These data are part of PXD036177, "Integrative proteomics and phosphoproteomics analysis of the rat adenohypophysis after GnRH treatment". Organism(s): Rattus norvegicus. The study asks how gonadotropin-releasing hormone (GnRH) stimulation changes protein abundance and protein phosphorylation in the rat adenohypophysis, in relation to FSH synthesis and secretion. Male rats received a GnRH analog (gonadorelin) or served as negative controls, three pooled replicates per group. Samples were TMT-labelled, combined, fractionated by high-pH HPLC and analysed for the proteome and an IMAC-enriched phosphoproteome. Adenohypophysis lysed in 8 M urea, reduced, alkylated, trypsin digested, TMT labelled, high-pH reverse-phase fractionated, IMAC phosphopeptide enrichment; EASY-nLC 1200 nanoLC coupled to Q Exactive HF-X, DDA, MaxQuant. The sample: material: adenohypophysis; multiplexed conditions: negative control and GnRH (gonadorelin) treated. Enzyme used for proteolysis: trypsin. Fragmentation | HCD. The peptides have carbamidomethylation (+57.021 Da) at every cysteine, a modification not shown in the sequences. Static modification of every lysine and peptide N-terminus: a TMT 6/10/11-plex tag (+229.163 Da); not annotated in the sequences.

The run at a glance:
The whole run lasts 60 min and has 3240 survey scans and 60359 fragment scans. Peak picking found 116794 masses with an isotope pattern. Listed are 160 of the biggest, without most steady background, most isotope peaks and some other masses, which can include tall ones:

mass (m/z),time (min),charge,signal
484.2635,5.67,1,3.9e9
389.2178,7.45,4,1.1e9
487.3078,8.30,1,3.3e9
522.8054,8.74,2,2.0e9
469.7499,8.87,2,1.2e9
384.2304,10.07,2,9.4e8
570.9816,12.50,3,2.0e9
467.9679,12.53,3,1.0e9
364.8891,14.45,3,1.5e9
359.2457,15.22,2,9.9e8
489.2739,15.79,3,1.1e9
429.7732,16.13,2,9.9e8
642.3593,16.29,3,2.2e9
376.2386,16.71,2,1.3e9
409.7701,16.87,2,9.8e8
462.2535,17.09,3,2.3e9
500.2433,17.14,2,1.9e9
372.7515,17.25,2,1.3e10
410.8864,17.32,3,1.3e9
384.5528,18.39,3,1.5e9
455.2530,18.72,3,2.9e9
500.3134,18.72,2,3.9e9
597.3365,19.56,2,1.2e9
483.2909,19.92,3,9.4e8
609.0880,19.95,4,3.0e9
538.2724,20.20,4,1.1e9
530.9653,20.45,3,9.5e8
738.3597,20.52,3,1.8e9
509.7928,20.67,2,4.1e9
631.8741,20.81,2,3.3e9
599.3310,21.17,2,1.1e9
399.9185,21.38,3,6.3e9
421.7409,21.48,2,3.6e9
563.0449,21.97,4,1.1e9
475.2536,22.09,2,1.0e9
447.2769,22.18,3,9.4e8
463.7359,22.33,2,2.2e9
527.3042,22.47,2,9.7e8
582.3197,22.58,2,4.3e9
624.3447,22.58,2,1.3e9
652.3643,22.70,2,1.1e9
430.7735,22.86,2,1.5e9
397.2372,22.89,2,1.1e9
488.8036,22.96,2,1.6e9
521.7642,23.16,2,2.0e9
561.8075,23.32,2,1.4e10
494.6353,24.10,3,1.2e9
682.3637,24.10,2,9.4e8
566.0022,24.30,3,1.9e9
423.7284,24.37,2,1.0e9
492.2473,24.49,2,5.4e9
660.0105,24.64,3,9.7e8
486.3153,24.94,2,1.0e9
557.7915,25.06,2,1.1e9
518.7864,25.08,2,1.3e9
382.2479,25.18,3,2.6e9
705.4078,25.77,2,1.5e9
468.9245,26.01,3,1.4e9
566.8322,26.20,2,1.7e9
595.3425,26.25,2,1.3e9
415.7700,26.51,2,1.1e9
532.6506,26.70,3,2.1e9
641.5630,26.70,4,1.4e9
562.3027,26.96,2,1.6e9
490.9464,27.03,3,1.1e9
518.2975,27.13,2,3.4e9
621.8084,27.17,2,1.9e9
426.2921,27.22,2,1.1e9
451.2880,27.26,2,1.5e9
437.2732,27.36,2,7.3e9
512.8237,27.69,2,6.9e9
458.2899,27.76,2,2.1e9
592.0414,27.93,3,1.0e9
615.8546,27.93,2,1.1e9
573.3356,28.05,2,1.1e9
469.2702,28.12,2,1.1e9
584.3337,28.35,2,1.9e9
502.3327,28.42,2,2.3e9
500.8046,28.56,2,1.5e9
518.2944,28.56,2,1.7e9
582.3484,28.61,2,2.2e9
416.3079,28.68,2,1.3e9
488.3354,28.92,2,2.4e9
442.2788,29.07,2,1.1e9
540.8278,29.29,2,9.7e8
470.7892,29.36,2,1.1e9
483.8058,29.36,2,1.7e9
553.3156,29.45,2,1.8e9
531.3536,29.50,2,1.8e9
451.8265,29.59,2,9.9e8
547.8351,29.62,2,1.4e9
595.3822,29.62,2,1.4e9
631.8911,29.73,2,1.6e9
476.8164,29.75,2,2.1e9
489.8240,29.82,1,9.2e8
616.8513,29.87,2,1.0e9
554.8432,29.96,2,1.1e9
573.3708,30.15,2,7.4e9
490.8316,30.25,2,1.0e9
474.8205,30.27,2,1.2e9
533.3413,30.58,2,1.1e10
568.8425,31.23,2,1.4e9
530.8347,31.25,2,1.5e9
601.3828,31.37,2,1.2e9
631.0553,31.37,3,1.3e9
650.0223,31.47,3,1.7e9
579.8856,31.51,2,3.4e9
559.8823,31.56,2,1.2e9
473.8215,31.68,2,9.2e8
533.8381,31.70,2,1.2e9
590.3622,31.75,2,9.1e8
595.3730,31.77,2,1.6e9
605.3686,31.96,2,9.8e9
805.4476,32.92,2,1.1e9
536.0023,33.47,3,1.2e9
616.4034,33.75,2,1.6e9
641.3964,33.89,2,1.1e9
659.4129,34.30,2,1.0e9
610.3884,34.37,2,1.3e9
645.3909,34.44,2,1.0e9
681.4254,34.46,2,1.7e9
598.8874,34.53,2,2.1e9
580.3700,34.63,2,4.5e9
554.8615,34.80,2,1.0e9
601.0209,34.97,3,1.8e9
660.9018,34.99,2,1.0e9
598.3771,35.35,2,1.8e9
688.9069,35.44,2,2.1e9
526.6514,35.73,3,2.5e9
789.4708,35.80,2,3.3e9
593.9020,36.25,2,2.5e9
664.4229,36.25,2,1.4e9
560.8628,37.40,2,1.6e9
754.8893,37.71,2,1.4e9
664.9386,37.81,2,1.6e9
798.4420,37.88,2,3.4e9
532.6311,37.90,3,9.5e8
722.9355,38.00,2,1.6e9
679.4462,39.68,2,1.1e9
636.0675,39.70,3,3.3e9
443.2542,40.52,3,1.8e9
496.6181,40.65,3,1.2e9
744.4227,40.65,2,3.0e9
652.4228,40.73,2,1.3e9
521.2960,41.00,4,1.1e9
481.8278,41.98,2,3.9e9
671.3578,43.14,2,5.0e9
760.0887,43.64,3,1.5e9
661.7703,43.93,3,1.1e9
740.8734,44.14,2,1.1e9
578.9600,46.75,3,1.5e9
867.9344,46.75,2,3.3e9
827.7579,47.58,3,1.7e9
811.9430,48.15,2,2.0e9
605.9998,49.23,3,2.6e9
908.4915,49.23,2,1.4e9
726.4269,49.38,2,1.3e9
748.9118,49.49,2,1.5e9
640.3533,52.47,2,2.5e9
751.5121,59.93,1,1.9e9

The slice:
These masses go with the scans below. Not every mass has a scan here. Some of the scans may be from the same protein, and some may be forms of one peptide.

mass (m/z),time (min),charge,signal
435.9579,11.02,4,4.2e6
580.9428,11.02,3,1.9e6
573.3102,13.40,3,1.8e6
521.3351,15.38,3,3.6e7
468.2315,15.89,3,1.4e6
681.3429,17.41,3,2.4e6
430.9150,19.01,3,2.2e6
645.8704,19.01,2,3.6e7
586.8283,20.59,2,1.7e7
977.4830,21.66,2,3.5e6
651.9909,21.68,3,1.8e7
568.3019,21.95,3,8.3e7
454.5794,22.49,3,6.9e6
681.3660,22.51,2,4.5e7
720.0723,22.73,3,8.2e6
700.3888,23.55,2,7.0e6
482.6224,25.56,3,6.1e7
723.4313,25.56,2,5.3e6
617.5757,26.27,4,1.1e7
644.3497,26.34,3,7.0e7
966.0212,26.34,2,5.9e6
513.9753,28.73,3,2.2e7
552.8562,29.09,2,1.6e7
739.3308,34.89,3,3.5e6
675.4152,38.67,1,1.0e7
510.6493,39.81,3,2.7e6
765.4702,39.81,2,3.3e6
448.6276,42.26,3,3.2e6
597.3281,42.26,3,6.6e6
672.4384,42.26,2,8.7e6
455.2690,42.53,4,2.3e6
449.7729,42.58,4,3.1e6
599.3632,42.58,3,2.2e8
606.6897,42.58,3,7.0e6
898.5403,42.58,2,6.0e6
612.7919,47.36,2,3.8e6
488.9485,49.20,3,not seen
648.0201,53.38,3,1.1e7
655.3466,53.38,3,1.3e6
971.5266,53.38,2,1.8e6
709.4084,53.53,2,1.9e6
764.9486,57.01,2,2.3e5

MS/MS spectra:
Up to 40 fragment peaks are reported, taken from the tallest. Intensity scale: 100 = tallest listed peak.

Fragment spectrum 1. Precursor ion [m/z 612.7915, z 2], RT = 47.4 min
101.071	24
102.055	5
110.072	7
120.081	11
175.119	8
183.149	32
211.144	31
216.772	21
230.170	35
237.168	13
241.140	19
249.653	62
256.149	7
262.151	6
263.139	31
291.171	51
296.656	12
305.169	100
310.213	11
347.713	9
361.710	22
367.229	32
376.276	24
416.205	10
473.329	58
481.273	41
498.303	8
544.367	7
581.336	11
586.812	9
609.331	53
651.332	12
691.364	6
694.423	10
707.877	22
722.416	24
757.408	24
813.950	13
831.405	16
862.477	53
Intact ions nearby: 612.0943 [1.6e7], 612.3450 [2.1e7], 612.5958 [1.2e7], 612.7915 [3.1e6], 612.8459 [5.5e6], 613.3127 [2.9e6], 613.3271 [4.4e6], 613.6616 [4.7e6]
Peak labels: none
Sequence: unassigned

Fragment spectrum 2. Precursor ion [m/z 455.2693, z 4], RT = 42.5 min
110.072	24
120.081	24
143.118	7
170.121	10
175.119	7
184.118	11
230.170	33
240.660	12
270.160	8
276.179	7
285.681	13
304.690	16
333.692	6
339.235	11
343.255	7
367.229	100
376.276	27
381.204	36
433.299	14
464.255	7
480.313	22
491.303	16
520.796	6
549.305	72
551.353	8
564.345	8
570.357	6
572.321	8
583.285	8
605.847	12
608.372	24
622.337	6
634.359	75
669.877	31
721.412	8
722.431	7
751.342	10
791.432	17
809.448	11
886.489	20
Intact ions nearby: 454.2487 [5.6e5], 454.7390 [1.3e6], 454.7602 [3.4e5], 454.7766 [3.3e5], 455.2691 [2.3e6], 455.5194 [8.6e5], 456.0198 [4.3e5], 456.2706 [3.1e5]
Peak labels: 376.276 is y1, 491.303 is y2, 464.255 is y6^2, 520.796 is y7^2, 549.305 is y8^2, 605.847 is y9^2, 634.359 is y10^2, 669.877 is y11^2, 367.229 is b1, 184.118 is b1^2, 480.313 is b2, 240.660 is b2^2, 551.353 is b3, 276.179 is b3^2, 608.372 is b4, 304.690 is b4^2, 572.321 is b9^2, 339.235 is a1, 110.072 is Imm-H, 230.170 is intact tag
Sequence: HLAGLGLTEAIDK + a sodium ion in place of a proton (+21.982 Da) (site open) (confidence 90%)
From: Serpin H1 (Serpinh1, P29457)

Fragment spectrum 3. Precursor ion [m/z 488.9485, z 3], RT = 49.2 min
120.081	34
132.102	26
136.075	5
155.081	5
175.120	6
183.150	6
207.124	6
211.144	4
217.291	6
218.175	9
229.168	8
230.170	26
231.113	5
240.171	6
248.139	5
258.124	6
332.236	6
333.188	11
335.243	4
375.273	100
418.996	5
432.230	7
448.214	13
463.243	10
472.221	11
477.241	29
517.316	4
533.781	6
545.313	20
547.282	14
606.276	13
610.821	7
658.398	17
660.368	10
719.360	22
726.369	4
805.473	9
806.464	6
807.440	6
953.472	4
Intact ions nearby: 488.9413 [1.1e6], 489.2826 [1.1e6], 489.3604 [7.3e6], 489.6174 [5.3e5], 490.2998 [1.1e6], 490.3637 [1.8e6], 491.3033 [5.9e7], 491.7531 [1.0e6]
Peak labels: 175.120 is y1, 333.188 is y3, 448.214 is y4, 547.282 is y5, 660.368 is y6, 807.440 is y7, 432.230 is b2, 545.313 is b3, 658.398 is b4, 805.473 is b5, 517.316 is a3, 120.081 is Imm-F, 230.170 is intact tag
Sequence: DSLIFLVDASR (confidence 99%)
From: X-ray repair cross-complementing protein 6 (G22p1, Q8VIB1)

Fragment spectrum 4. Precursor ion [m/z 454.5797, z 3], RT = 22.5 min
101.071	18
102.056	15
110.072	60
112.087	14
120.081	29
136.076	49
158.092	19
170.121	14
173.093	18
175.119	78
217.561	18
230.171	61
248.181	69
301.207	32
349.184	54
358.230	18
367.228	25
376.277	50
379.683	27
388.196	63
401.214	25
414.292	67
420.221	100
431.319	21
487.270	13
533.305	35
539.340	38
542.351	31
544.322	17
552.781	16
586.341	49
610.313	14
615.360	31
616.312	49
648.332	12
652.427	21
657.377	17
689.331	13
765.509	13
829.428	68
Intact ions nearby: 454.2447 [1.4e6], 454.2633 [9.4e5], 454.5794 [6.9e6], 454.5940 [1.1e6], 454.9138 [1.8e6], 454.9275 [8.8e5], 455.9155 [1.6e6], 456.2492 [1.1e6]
Peak labels: 175.119 is y1, 349.184 is y3, 420.221 is y4, 533.305 is y5, 648.332 is y6, 301.207 is b1, 414.292 is b2, 542.351 is b3, 657.377 is b4, 829.428 is b6, 158.092 is y1-NH3, 101.071 is Imm-Q, 112.087 is Imm-R-NH3, 230.171 is intact tag
Sequence: ALQDGDLASSR (confidence 99%)
From: Exocyst complex component 1 (Exoc1, A0A8I5ZLJ5)

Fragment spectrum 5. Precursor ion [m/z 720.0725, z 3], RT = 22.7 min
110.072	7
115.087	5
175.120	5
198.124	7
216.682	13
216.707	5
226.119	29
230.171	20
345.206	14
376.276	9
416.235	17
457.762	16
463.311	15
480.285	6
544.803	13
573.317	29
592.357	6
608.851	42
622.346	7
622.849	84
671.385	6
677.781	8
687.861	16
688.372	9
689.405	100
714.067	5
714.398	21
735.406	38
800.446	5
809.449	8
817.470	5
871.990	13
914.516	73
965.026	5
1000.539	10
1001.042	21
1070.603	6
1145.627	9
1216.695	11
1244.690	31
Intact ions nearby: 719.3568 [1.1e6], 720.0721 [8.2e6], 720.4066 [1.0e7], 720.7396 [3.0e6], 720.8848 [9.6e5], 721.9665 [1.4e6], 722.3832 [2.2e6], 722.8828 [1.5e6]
Peak labels: 376.276 is y1, 463.311 is y2, 592.357 is y3, 689.405 is y4, 345.206 is y4^2, 817.470 is y5, 914.516 is y6, 457.762 is y6^2, 1070.603 is y8, 871.990 is y12^2, 416.235 is b2, 480.285 is b5^2, 544.803 is b6^2, 1145.627 is b7, 573.317 is b7^2, 1244.690 is b8, 622.849 is b8^2, 735.406 is b10^2, 800.446 is y5-NH3, 1216.695 is a8, 714.067 is precursor-H2O^3, 714.398 is precursor-NH3^3, 198.124 is int. PQ-CO, 226.119 is int. PQ, 230.171 is intact tag
Sequence: ADGKEEGVPQPESK (confidence 99%)
From: AT-rich interaction domain 1B (Arid1b, A0ABK0M6J6)

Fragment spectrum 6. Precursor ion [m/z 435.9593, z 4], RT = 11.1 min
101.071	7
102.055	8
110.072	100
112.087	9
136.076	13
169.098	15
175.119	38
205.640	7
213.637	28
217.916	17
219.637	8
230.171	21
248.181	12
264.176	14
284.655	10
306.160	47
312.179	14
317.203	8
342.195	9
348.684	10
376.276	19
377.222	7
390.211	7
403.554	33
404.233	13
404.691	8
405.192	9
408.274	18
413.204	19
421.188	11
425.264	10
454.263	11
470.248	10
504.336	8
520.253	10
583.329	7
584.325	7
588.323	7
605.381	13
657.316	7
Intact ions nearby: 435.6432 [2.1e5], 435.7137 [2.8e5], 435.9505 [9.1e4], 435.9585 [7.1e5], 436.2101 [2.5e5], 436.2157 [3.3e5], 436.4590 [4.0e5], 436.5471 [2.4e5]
Peak labels: 175.119 is y1, 306.160 is y2, 421.188 is y3, 520.253 is y4, 657.316 is y5, 317.203 is b1, 454.263 is b2, 284.655 is b3^2, 348.684 is b4^2, 101.071 is Imm-Q, 102.055 is Imm-E, 110.072 is Imm-H, 112.087 is Imm-R-NH3, 230.171 is intact tag
Sequence: SHNQMQEHVDMR (confidence 99%)
From: Collagen alpha-1(VI) chain (Col6a1, D3ZUL3)

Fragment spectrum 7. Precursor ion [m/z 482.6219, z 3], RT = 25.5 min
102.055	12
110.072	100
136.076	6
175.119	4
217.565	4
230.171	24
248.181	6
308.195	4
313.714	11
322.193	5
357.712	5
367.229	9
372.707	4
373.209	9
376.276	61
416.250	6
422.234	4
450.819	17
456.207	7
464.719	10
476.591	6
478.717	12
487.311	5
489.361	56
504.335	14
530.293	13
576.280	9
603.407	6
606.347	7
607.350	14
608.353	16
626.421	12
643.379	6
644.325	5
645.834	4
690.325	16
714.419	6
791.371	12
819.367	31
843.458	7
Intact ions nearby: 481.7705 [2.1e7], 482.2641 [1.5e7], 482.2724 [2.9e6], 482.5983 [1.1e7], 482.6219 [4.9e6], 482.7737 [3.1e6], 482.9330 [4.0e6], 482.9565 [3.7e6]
Peak labels: 376.276 is y1, 504.335 is y2, 603.407 is y3, 367.229 is b1, 530.293 is b2, 643.379 is b3, 322.193 is b3^2, 714.419 is b4, 357.712 is b4^2, 843.458 is b5, 422.234 is b5^2, 487.311 is y2-NH3, 102.055 is Imm-E, 110.072 is Imm-H, 136.076 is Imm-Y, 230.171 is intact tag
Sequence: HYLAEVQK (confidence 99%)
From: Choline/ethanolamine kinase (Chkb, O54783)

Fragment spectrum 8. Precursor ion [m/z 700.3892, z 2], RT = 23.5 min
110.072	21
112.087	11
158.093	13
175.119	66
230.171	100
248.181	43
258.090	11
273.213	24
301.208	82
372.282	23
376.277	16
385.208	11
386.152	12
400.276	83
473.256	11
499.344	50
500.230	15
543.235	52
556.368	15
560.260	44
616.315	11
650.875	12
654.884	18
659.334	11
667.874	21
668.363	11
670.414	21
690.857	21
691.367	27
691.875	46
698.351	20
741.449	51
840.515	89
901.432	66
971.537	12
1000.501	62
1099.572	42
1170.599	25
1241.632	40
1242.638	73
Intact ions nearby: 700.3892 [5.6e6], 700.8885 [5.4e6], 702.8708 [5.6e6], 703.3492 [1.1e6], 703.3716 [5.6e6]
Peak labels: 175.119 is y1, 560.260 is y5, 659.334 is y6, 901.432 is y9, 1000.501 is y10, 1099.572 is y11, 301.208 is b1, 400.276 is b2, 499.344 is b3, 556.368 is b4, 670.414 is b5, 741.449 is b6, 840.515 is b7, 158.093 is y1-NH3, 543.235 is y5-NH3, 273.213 is a1, 372.282 is a2, 691.875 is precursor-NH3^2, 258.090 is int. PC, 386.152 is int. PCGA, 112.087 is Imm-R-NH3, 230.171 is intact tag
Sequence: AVVGNAVPCGAR (confidence 99%)
From: Endoplasmic reticulum transmembrane helix translocase (Atp13a1, A6KAB6)

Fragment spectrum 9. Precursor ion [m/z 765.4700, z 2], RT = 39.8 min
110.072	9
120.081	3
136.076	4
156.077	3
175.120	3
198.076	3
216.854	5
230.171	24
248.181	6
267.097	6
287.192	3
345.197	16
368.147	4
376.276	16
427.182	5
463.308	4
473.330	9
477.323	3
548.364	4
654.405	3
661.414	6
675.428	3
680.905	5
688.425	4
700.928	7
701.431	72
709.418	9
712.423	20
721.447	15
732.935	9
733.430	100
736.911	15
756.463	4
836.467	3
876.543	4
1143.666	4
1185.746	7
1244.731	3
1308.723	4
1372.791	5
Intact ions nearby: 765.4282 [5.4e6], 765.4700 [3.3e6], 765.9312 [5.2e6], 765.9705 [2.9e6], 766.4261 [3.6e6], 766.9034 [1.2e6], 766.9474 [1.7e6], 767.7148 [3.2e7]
Peak labels: 376.276 is y1, 477.323 is y2, 548.364 is y3, 876.543 is y7, 1185.746 is y10, 345.197 is b1, 654.405 is b4, 756.463 is precursor-H2O^2, 230.171 is intact tag
Sequence: DPVLSGAIATK (confidence 90%)
From: Choline/ethanolamine kinase (Chkb, O54783)

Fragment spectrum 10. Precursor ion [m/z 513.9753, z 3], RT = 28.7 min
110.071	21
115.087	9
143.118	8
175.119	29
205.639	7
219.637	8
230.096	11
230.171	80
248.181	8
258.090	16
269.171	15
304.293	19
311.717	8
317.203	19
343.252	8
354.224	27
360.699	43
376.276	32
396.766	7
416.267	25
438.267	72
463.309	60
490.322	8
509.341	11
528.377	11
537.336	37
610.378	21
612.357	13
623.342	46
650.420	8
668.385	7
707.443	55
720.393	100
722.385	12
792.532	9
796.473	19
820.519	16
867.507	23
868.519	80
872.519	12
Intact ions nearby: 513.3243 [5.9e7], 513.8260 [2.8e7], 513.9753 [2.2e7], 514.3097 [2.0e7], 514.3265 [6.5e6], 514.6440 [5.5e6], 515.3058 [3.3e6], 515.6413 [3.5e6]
Peak labels: 376.276 is y1, 463.309 is y2, 623.342 is y3, 720.393 is y4, 360.699 is y4^2, 438.267 is b2, 219.637 is b2^2, 537.336 is b3, 269.171 is b3^2, 650.420 is b4, 707.443 is b5, 354.224 is b5^2, 820.519 is b6, 509.341 is a3, 792.532 is a6, 230.096 is int. PC-CO, 258.090 is int. PC, 110.071 is Imm-H, 230.171 is intact tag
Sequence: AHVIGIPCSK (confidence 99%)
From: Oligodendrocyte-myelin glycoprotein (Omg, F7EYB9)

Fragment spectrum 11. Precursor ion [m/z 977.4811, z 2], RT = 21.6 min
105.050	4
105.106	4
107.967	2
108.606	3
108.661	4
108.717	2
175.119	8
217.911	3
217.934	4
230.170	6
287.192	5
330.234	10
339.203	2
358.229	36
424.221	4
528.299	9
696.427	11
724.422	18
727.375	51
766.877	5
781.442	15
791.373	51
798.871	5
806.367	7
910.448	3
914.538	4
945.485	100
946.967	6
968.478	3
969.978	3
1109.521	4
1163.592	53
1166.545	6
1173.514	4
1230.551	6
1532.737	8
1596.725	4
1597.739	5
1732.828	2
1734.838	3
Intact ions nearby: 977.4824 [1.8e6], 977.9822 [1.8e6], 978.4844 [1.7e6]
Peak labels: 175.119 is y1, 791.373 is y7, 1173.514 is y11, 1230.551 is y12, 1596.725 is y16, 798.871 is y16^2, 287.192 is b1, 358.229 is b2, 528.299 is b4, 724.422 is b6, 781.442 is b7, 1163.592 is b11, 727.375 is y7-CH4SO, 1109.521 is y11-CH4SO, 1166.545 is y12-CH4SO, 1532.737 is y16-CH4SO, 766.877 is y16-CH4SO^2, 330.234 is a2, 696.427 is a6, 945.485 is precursor-CH4SO^2, 968.478 is precursor-H2O^2, 424.221 is int. P[Oxidation]GPVG, 230.170 is intact tag, 1597.739 is y16 isotope
Sequence: GAP[Oxidation]GPVGPP[Oxidation]GDP[Oxidation]GLM[Oxidation]GER (confidence 35%); alternatively none of these (confidence 65%)
From: Collagen alpha-1(VI) chain (Col6a1, D3ZUL3), if the peptide is right

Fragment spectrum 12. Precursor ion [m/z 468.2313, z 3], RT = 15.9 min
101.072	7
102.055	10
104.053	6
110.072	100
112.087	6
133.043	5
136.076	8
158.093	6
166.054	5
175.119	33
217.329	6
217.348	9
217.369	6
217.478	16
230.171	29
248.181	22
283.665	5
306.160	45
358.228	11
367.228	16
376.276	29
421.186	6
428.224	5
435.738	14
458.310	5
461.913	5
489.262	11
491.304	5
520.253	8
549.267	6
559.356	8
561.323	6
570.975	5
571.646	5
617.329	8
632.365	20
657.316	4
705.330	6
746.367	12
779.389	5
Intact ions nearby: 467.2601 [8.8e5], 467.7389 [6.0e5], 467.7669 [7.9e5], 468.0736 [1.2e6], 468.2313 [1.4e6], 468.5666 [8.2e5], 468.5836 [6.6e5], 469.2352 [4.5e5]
Against scan 6, this peptide measures about 338.14 Da lighter. Recurring here: scan 6's y1, y2, y3, y4 and y5.
Peak labels: 175.119 is y1, 306.160 is y2, 421.186 is y3, 520.253 is y4, 657.316 is y5, 358.228 is b1, 617.329 is b3, 746.367 is b4, 549.267 is b7^2, 158.093 is y1-NH3, 101.072 is Imm-Q, 102.055 is Imm-E, 104.053 is Imm-M, 110.072 is Imm-H, 112.087 is Imm-R-NH3, 230.171 is intact tag
Sequence: QMQEHVDMR (confidence 99%)
From: Collagen alpha-1(VI) chain (Col6a1, D3ZUL3)

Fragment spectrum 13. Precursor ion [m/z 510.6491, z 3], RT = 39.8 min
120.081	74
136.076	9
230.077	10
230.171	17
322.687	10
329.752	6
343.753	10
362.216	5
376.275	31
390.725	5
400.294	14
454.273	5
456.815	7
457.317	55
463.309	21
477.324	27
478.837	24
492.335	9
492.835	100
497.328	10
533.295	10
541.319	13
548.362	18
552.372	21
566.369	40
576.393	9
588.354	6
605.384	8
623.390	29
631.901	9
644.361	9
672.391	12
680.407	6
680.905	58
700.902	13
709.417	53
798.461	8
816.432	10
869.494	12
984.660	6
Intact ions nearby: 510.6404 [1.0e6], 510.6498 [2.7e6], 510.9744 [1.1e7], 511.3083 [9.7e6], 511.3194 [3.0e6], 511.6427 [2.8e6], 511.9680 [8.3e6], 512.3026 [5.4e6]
The same neutral mass as scan 9, in a different charge state and at about the same time. The peaks in common include scan 9's y1, y2 and y3.
Peak labels: 376.275 is y1, 477.324 is y2, 548.362 is y3, 541.319 is b3, 798.461 is b6, 869.494 is b7, 230.171 is intact tag
Sequence: DPVLSGAIATK (confidence 90%)
From: Choline/ethanolamine kinase (Chkb, O54783)

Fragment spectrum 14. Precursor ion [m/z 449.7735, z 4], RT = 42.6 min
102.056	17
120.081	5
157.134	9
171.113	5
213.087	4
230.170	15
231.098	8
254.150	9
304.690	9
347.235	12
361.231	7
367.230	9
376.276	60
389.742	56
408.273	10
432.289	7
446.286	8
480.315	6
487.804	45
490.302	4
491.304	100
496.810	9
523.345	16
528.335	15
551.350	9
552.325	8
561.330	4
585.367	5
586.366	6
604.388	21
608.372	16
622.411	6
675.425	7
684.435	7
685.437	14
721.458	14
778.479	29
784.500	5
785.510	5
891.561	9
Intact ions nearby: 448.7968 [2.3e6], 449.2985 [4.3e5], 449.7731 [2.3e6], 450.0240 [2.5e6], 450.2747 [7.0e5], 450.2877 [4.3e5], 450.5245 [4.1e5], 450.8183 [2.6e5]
Compared with scan 2, the neutral mass is about 21.98 Da lighter. Recurring here: scan 2's b1, b2, b3, b4, b4^2, y1 and y2. Moved by the same mass, divided by the ion's charge: scan 2's b9^2 to 561.330.
Peak labels: 376.276 is y1, 491.304 is y2, 604.388 is y3, 675.425 is y4, 367.230 is b1, 480.315 is b2, 551.350 is b3, 608.372 is b4, 304.690 is b4^2, 721.458 is b5, 361.231 is b5^2, 778.479 is b6, 389.742 is b6^2, 891.561 is b7, 446.286 is b7^2, 496.810 is b8^2, 561.330 is b9^2, 487.804 is b8-H2O^2, 552.325 is b9-H2O^2, 171.113 is int. GL, 213.087 is int. TE-H2O, 231.098 is int. TE, 102.056 is Imm-E, 230.170 is intact tag
Sequence: HLAGLGLTEAIDK (confidence 99%)
From: Serpin H1 (Serpinh1, P29457)

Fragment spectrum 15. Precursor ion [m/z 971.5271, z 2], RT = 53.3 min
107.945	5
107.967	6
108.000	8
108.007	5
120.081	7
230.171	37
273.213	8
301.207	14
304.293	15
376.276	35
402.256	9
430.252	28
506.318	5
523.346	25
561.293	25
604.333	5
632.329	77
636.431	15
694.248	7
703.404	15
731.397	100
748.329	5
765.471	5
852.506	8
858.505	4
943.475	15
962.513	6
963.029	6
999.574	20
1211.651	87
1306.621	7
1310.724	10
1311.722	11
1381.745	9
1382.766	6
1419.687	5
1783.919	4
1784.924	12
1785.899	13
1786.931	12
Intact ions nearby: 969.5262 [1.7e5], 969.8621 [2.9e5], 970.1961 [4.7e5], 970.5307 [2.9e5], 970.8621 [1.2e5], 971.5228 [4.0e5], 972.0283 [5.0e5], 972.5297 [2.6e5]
Peak labels: 376.276 is y1, 523.346 is y2, 636.431 is y3, 765.471 is y4, 852.506 is y5, 999.574 is y6, 1211.651 is y8, 1310.724 is y9, 1381.745 is y10, 301.207 is b1, 430.252 is b2, 561.293 is b3, 632.329 is b4, 731.397 is b5, 943.475 is b7, 1306.621 is b10, 506.318 is y2-NH3, 273.213 is a1, 402.256 is a2, 604.333 is a4, 703.404 is a5, 962.513 is precursor-H2O^2, 120.081 is Imm-F, 230.171 is intact tag, 1311.722 is y9 isotope
Sequence: AEMAVPDFSELFK (confidence 99%)
From: Endoplasmic reticulum transmembrane helix translocase (Atp13a1, A6KAB6)

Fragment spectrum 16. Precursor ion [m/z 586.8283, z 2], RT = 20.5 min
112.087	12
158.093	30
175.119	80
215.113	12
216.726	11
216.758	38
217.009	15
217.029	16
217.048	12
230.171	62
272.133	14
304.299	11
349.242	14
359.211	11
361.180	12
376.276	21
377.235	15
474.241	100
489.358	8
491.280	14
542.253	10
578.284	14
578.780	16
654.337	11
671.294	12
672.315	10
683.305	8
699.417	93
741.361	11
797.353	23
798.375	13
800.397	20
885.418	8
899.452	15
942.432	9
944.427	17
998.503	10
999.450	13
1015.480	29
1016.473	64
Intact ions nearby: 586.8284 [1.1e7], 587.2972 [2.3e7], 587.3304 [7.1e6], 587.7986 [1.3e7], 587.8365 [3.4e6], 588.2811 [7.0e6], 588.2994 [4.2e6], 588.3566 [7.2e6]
Peak labels: 175.119 is y1, 699.417 is y6, 359.211 is b1, 474.241 is b2, 800.397 is b5, 158.093 is y1-NH3, 654.337 is b4-H2O, 112.087 is Imm-R-NH3, 230.171 is intact tag
Sequence: EDPTQVVR (confidence 95%)
From: Collagen alpha-1(VI) chain (Col6a1, D3ZUL3)

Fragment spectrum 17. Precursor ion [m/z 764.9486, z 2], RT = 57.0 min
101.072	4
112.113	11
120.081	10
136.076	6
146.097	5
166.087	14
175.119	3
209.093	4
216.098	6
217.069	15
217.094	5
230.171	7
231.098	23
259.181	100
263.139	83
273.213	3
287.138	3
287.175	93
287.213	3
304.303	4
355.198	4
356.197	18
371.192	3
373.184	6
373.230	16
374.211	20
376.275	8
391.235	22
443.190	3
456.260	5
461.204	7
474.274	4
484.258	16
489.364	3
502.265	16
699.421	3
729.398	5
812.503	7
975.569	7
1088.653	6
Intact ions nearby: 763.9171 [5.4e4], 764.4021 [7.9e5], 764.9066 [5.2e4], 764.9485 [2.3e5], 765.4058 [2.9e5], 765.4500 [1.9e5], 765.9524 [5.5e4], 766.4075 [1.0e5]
Peak labels: none
Sequence: unidentified

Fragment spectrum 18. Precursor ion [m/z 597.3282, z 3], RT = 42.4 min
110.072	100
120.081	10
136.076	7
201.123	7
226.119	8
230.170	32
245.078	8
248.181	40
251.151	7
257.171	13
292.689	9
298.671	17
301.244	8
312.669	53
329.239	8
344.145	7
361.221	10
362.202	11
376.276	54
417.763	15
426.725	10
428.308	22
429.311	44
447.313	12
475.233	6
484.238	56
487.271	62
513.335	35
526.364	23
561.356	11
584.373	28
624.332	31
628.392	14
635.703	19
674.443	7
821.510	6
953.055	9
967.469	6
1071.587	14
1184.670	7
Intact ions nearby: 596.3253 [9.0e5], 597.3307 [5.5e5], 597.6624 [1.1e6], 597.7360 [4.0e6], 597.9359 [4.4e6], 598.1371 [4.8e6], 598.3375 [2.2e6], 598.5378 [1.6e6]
Peak labels: 628.392 is b4, 110.072 is Imm-H, 230.170 is intact tag
Sequence: DLGLLPEDGEPHLR (confidence 60%); alternatively VTFSCAAGLGQRHR via the M+1 peak (confidence 5%); alternatively none of these (confidence 35%)
The evidence is split between these peptides.
From: KIAA0319 like (Kiaa0319l, A0A8I6APE1), if the peptide is right

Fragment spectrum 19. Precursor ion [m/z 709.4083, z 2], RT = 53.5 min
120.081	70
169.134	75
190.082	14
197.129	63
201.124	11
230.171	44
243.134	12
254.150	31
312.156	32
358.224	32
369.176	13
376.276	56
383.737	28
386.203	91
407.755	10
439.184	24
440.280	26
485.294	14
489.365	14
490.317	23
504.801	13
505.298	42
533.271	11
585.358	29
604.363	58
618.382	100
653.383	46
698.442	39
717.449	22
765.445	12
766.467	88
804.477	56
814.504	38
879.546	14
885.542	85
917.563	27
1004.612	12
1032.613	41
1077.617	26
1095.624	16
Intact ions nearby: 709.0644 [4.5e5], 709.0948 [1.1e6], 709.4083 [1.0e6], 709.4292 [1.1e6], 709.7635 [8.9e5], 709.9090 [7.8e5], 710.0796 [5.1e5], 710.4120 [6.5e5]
Peak labels: 190.082 is y2, 386.203 is y4, 533.271 is y5, 505.298 is b2, 618.382 is b3, 814.504 is b5, 885.542 is b6, 1032.613 is b7, 369.176 is y4-NH3, 1004.612 is a7, 254.150 is int. PVG, 120.081 is Imm-F, 230.171 is intact tag
Sequence: QFLPVAFPVGN (confidence 99%)
From: Endoplasmic reticulum transmembrane helix translocase (Atp13a1, A6KAB6)

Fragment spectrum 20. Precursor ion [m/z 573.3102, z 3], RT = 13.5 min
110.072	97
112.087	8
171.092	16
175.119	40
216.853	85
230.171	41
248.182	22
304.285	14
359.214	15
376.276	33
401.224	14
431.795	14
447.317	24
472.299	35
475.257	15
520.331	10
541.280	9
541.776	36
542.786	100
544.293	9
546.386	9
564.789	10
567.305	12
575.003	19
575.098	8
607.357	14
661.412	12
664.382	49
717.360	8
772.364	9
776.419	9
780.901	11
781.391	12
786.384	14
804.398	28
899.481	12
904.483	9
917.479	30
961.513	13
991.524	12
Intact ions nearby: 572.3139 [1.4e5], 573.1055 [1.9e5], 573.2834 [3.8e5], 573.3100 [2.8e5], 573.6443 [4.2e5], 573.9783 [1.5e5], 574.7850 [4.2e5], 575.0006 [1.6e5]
Peak labels: 376.276 is y1, 520.331 is y3, 607.357 is y4, 664.382 is y5, 401.224 is y6^2, 717.360 is b4, 804.398 is b5, 917.479 is b6, 786.384 is b5-H2O, 567.305 is precursor-H2O^3, 110.072 is Imm-H, 230.171 is intact tag
Sequence: QETESLHGSSGK (confidence 98%)
From: Exocyst complex component 1 (Exoc1, A0A8I5ZLJ5)

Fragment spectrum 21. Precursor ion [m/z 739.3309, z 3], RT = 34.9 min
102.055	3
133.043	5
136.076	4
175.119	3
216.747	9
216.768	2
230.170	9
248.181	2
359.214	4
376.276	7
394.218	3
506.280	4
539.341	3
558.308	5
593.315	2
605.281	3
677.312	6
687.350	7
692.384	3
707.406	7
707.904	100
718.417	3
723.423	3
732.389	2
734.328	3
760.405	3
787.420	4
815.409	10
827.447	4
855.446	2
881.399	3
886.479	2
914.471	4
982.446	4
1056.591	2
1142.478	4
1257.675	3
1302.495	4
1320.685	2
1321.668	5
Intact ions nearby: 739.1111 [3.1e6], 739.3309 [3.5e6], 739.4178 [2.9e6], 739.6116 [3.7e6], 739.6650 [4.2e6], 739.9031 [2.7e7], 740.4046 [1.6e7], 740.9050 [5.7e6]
Peak labels: 175.119 is y1, 605.281 is y5, 734.328 is y6, 881.399 is y7, 982.446 is y8, 1142.478 is y9, 1302.495 is y10, 558.308 is b3, 687.350 is b4, 815.409 is b5, 914.471 is b6, 886.479 is a6, 102.055 is Imm-E, 133.043 is Imm-C(cam), 230.170 is intact tag
Sequence: NN[Deamidated]VEQVCCTFECQAAR (confidence 50%); alternatively N[Deamidated]NVEQVCCTFECQAAR (confidence 50%)
The peaks do not settle the modification site.
From: Collagen alpha-1(VI) chain (Col6a1, D3ZUL3)

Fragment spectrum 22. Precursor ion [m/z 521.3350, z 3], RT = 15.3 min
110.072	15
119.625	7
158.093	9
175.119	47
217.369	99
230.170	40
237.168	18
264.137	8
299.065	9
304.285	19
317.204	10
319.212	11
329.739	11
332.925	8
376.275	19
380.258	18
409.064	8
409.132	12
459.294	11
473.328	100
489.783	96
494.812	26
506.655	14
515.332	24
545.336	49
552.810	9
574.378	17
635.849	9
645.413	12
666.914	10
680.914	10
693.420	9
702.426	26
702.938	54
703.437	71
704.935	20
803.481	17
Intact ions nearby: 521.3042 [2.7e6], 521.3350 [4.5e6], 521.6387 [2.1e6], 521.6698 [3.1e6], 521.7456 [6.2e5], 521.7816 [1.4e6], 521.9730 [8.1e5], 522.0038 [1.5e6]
Peak labels: 376.275 is y1, 473.328 is y2, 237.168 is y2^2, 574.378 is y3, 645.413 is y4, 803.481 is y6, 329.739 is b2^2, 380.258 is b3^2, 459.294 is b5^2, 494.812 is b6^2, 545.336 is b7^2, 515.332 is precursor-H2O^3, 230.170 is intact tag
Sequence: KATGTATPK (confidence 99%)
From: Histone H1.4 (H1-4, P15865)

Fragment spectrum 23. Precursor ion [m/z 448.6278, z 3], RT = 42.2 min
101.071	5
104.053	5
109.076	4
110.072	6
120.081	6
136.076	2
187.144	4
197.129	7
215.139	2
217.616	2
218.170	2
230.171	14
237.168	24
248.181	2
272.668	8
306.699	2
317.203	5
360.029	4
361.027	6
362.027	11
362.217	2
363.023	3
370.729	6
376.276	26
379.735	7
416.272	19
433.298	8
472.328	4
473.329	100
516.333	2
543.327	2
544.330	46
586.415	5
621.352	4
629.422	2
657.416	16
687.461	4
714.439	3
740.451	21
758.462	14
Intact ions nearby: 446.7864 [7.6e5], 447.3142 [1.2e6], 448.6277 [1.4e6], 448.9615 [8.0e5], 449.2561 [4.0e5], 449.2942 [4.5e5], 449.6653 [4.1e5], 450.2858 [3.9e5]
Peak labels: 376.276 is y1, 473.329 is y2, 237.168 is y2^2, 586.415 is y3, 687.461 is y4, 317.203 is b1, 416.272 is b2, 544.330 is b3, 657.416 is b4, 758.462 is b5, 740.451 is b5-H2O, 516.333 is a3, 629.422 is a4, 187.144 is int. IT-CO, 197.129 is int. IT-H2O, 215.139 is int. IT, 101.071 is Imm-Q, 230.171 is intact tag
Sequence: SVQITLPK (confidence 99%)
From: KIAA0319 like (Kiaa0319l, A0A8I6APE1)

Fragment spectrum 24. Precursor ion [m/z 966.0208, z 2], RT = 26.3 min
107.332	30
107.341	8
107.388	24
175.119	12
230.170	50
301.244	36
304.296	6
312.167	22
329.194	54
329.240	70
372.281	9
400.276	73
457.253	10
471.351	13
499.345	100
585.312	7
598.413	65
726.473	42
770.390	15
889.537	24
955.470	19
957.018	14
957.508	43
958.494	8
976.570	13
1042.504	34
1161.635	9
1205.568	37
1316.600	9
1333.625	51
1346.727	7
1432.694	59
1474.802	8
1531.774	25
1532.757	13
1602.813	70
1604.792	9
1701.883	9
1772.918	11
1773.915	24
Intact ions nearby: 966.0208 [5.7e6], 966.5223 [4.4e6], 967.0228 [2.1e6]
Peak labels: 175.119 is y1, 329.194 is y3, 457.253 is y4, 585.312 is y5, 770.390 is y7, 955.470 is y9, 1042.504 is y10, 1205.568 is y11, 1333.625 is y12, 1432.694 is y13, 1531.774 is y14, 329.240 is b1, 400.276 is b2, 499.345 is b3, 598.413 is b4, 726.473 is b5, 889.537 is b6, 976.570 is b7, 1161.635 is b9, 1346.727 is b11, 1474.802 is b12, 312.167 is y3-NH3, 1316.600 is y12-NH3, 301.244 is a1, 372.281 is a2, 471.351 is a3, 957.018 is precursor-H2O^2, 957.508 is precursor-NH3^2, 230.170 is intact tag
Sequence: VAVVQYSGQGQQQPGR (confidence 99%)
From: Collagen alpha-1(VI) chain (Col6a1, D3ZUL3)

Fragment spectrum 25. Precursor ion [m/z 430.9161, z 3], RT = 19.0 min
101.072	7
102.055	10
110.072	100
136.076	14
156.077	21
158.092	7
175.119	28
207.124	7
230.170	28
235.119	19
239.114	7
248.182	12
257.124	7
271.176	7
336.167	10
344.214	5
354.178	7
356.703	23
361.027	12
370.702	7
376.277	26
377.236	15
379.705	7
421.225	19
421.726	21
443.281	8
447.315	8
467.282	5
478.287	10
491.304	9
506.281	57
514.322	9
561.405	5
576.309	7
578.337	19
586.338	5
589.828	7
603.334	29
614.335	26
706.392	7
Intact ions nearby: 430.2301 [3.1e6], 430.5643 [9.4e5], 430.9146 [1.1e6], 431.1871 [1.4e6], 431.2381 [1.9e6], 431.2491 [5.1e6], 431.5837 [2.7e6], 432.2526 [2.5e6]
Peak labels: 376.277 is y1, 491.304 is y2, 578.337 is y3, 614.335 is b4, 467.282 is b3-H2O, 586.338 is a4, 102.055 is Imm-E, 230.170 is intact tag
Sequence: GPTEVSDK (confidence 90%)
From: UPF0729 protein C18orf32 homolog (B1WC88)

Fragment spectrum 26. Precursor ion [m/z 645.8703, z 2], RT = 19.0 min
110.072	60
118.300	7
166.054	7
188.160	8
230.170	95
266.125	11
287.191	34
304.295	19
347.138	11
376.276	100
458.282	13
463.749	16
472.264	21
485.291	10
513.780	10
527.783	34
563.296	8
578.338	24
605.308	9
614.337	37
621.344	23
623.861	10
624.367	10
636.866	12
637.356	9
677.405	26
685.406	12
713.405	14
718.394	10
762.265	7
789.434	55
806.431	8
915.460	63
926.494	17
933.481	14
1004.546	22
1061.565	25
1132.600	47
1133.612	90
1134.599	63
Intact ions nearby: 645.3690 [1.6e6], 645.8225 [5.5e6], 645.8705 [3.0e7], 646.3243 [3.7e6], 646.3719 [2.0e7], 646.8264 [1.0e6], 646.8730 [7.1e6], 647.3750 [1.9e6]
Same neutral mass as scan 25, at another charge and at about the same time. Recurring here: scan 25's b4, y1 and y3.
Peak labels: 376.276 is y1, 578.338 is y3, 677.405 is y4, 806.431 is y5, 1004.546 is y7, 287.191 is b1, 485.291 is b3, 614.337 is b4, 713.405 is b5, 915.460 is b7, 789.434 is y5-NH3, 685.406 is a5, 636.866 is precursor-H2O^2, 637.356 is precursor-NH3^2, 230.170 is intact tag
Sequence: GPTEVSDK (confidence 98%)
From: UPF0729 protein C18orf32 homolog (B1WC88)

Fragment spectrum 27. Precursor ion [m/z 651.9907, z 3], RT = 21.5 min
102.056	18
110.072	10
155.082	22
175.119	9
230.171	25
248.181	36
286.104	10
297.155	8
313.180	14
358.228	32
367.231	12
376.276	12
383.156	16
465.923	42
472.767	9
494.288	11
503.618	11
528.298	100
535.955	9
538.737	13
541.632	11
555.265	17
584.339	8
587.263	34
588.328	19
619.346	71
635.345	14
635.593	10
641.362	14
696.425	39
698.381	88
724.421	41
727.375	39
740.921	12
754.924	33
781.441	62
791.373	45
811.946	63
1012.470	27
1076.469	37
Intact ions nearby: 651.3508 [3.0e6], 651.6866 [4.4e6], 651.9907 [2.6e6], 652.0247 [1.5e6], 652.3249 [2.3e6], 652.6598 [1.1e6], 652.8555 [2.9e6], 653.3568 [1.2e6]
Peak labels: 175.119 is y1, 791.373 is y7, 1076.469 is y10, 538.737 is y10^2, 587.263 is y11^2, 358.228 is b2, 528.298 is b4, 724.421 is b6, 781.441 is b7, 727.375 is y7-CH4SO, 1012.470 is y10-CH4SO, 555.265 is y11-CH4SO^2, 696.425 is a6, 286.104 is int. P[Oxidation]GD, 383.156 is int. PP[Oxidation]GD, 102.056 is Imm-E, 230.171 is intact tag
Sequence: GAP[Oxidation]GPVGPP[Oxidation]GDP[Oxidation]GLM[Oxidation]GER (confidence 40%); alternatively none of these (confidence 60%)
From: Collagen alpha-1(VI) chain (Col6a1, D3ZUL3), if the peptide is right

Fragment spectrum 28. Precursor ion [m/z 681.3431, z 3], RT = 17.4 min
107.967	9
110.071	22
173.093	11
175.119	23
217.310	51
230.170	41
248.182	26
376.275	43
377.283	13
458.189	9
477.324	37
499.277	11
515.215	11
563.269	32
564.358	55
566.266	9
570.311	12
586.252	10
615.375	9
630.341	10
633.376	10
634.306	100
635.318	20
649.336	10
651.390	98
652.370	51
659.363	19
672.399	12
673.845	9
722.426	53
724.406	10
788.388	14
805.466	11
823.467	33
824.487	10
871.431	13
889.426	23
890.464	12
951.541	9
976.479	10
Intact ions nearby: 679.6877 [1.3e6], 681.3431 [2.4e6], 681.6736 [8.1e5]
Peak labels: 376.275 is y1, 477.324 is y2, 564.358 is y3, 651.390 is y4, 722.426 is y5, 823.467 is y6, 951.541 is y8, 563.269 is b3, 634.306 is b4, 788.388 is b6, 889.426 is b7, 976.479 is b8, 633.376 is y4-H2O, 805.466 is y6-H2O, 570.311 is b4-CH4SO, 871.431 is b7-H2O, 173.093 is int. AT, 458.189 is int. PGTSN[Deamidated], 230.170 is intact tag
Sequence: M[Oxidation]ADAPGTSN[Deamidated]GATASSTK (confidence 90%)
From: Zinc finger protein 592 (Predicted) (Zfp592, A6JCE7)

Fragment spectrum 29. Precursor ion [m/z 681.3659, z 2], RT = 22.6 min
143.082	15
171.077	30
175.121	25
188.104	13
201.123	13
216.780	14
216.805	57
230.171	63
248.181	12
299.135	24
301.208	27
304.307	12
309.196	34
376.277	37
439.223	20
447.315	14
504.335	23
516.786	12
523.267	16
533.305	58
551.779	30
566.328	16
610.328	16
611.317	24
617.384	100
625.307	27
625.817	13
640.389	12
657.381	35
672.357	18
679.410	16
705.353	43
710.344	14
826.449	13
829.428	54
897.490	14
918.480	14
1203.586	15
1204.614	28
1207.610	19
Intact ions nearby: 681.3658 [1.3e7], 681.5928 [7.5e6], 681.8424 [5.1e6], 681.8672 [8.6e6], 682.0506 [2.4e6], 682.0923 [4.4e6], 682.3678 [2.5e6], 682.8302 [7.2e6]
The same neutral mass as scan 4, in a different charge state and at about the same time. Recurring here: scan 4's b1, b4, b6, y1 and y5.
Peak labels: 175.121 is y1, 533.305 is y5, 705.353 is y7, 301.208 is b1, 657.381 is b4, 829.428 is b6, 672.357 is precursor-H2O^2, 230.171 is intact tag
Sequence: ALQDGDLASSR (confidence 90%)
From: Exocyst complex component 1 (Exoc1, A0A8I5ZLJ5)

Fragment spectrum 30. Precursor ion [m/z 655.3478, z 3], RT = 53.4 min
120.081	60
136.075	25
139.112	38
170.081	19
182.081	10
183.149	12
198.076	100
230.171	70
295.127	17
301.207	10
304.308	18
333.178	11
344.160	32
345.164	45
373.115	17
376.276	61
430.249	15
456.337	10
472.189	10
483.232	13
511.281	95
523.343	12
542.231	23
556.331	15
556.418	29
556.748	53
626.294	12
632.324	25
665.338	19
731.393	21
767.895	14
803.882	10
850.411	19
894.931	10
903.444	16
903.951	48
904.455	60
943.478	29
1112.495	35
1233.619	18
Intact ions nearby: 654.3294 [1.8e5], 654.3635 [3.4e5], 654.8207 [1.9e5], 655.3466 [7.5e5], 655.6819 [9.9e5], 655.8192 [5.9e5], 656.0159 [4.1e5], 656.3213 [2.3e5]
Compared with scan 15, the neutral mass is about 21.98 Da heavier. Shared peaks include that scan's b1, b2, b4, b5, b7, y1 and y2. Shifted by that mass: that scan's y8 to 1233.619.
Peak labels: 376.276 is y1, 523.343 is y2, 511.281 is y6^2, 1233.619 is y8, 767.895 is y11^2, 301.207 is b1, 430.249 is b2, 632.324 is b4, 731.393 is b5, 943.478 is b7, 120.081 is Imm-F, 230.171 is intact tag
Sequence: AEMAVPDFSELFK with a sodium ion in place of a proton (+21.982 Da); the site is not settled (confidence 90%)
From: Endoplasmic reticulum transmembrane helix translocase (Atp13a1, A6KAB6)

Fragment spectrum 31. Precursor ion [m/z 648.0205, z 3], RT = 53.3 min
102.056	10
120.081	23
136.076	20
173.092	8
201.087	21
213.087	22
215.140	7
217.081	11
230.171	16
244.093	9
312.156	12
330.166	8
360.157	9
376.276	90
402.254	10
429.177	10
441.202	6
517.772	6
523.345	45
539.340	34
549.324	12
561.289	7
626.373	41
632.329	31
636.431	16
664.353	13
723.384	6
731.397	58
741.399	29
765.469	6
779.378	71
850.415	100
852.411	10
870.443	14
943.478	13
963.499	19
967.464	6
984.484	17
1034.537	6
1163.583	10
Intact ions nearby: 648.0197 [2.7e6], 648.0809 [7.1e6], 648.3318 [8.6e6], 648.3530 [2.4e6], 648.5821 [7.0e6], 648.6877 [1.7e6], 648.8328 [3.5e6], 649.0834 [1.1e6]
Same neutral mass as scan 15, at another charge and at about the same time. Recurring here: scan 15's b3, b4, b5, b7, y1, y2, y3 and y4.
Peak labels: 376.276 is y1, 523.345 is y2, 636.431 is y3, 765.469 is y4, 561.289 is b3, 632.329 is b4, 731.397 is b5, 943.478 is b7, 402.254 is a2, 312.156 is int. VPD, 330.166 is int. SEL, 360.157 is int. PDF, 102.056 is Imm-E, 120.081 is Imm-F, 230.171 is intact tag
Sequence: AEMAVPDFSELFK (confidence 99%)
From: Endoplasmic reticulum transmembrane helix translocase (Atp13a1, A6KAB6)

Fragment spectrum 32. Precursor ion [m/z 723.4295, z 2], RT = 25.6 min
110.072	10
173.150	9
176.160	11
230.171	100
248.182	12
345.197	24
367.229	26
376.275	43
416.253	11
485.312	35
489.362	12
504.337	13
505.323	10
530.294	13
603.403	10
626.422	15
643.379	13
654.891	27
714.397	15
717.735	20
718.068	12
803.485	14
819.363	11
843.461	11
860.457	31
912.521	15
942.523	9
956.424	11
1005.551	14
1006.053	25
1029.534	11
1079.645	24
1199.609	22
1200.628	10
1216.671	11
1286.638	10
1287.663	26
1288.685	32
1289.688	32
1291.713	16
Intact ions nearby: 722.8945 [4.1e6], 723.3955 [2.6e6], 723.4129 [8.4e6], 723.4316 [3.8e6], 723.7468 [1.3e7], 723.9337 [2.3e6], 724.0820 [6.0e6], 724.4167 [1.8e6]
Same neutral mass as scan 7, in a different charge state and at about the same time. The peaks in common include that scan's b1, b2, b3, b5, y1, y2 and y3.
Peak labels: 376.275 is y1, 504.337 is y2, 603.403 is y3, 803.485 is y5, 1079.645 is y7, 367.229 is b1, 530.294 is b2, 643.379 is b3, 843.461 is b5, 942.523 is b6, 110.072 is Imm-H, 230.171 is intact tag
Sequence: HYLAEVQK (confidence 99%)
From: Choline/ethanolamine kinase (Chkb, O54783)
Looks chimeric with: WCNEHLK, 2+, precursor 722.89. Ions: 489.362 is y2, 626.422 is y3, 819.363 is b4, 956.424 is b5, 1029.534 is y6

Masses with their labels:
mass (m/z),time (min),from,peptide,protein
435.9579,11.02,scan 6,SHNQMQEHVDMR,Col6a1
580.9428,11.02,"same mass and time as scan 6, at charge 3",SHNQMQEHVDMR,Col6a1
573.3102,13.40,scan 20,QETESLHGSSGK,Exoc1
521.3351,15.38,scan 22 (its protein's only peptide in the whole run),KATGTATPK,H1-4 (rests on one peptide)
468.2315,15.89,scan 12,QMQEHVDMR,Col6a1
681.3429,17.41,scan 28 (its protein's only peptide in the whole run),M[Oxidation]ADAPGTSN[Deamidated]GATASSTK,Zfp592 (rests on one peptide)
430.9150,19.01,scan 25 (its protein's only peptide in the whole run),GPTEVSDK,UPF0729 protein C18orf32 homolog (B1WC88) (rests on one peptide)
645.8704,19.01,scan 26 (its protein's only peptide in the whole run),GPTEVSDK,UPF0729 protein C18orf32 homolog (B1WC88) (rests on one peptide)
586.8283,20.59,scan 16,EDPTQVVR,Col6a1
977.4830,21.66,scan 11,GAP[Oxidation]GPVGPP[Oxidation]GDP[Oxidation]GLM[Oxidation]GER (only a guess),"Col6a1, if the peptide is right"
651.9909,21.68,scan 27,GAP[Oxidation]GPVGPP[Oxidation]GDP[Oxidation]GLM[Oxidation]GER (only a guess),"Col6a1, if the peptide is right"
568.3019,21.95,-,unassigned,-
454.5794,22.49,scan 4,ALQDGDLASSR,Exoc1
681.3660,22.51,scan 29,ALQDGDLASSR,Exoc1
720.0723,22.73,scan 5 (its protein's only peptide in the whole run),ADGKEEGVPQPESK,Arid1b (rests on one peptide)
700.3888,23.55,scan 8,AVVGNAVPCGAR,Atp13a1
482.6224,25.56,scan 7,HYLAEVQK,Chkb
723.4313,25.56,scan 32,HYLAEVQK,Chkb
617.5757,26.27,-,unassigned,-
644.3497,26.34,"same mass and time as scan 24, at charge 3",VAVVQYSGQGQQQPGR,Col6a1
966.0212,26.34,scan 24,VAVVQYSGQGQQQPGR,Col6a1
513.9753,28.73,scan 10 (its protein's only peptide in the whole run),AHVIGIPCSK,Omg (rests on one peptide)
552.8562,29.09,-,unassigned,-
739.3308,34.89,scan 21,NN[Deamidated]VEQVCCTFECQAAR (site uncertain),Col6a1
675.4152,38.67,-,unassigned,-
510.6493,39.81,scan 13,DPVLSGAIATK,Chkb
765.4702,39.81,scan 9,DPVLSGAIATK,Chkb
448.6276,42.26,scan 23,SVQITLPK,KIAA0319 like (A0A8I6APE1)
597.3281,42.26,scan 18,DLGLLPEDGEPHLR (uncertain),"KIAA0319 like (A0A8I6APE1), if the peptide is right"
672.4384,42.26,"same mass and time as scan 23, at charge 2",SVQITLPK,KIAA0319 like (A0A8I6APE1)
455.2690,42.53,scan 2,"HLAGLGLTEAIDK plus a sodium ion in place of a proton (+21.982 Da), site not determined",Serpinh1
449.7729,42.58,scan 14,HLAGLGLTEAIDK,Serpinh1
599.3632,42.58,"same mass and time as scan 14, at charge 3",HLAGLGLTEAIDK,Serpinh1
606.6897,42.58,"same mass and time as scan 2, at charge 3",HLAGLGLTEAIDK + a sodium ion in place of a proton (+21.982 Da) (site open),Serpinh1
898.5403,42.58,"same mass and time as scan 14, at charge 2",HLAGLGLTEAIDK,Serpinh1
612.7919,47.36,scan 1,unassigned,-
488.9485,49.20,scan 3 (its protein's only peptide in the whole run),DSLIFLVDASR,G22p1 (rests on one peptide)
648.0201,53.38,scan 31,AEMAVPDFSELFK,Atp13a1
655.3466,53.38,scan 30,AEMAVPDFSELFK + a sodium ion in place of a proton (+21.982 Da) (site open),Atp13a1
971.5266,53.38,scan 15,AEMAVPDFSELFK,Atp13a1
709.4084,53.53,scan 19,QFLPVAFPVGN,Atp13a1
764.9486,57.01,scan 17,unassigned,-

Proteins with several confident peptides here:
- Scans 4, 20 and 29: 2 peptides of Exocyst complex component 1 (Exoc1, A0A8I5ZLJ5). These scans cover residues 296-306 and 480-491 of its 919 residues.
- Scans 6, 12, 16, 21 and 24: 5 peptides of Collagen alpha-1(VI) chain (Col6a1, D3ZUL3). These scans cover residues 249-264, 674-685 and 871-894 of its 1034 residues. Scans 11 and 27 may belong here too.
- Scans 7, 9, 13 and 32: 2 peptides of Choline/ethanolamine kinase (Chkb, O54783). These scans cover residues 160-170 and 315-322 of its 394 residues.
- Scans 8, 15, 19, 30 and 31: 3 peptides of Endoplasmic reticulum transmembrane helix translocase (Atp13a1, A6KAB6). These scans cover residues 2-13, 182-192 and 221-233 of its 1197 residues.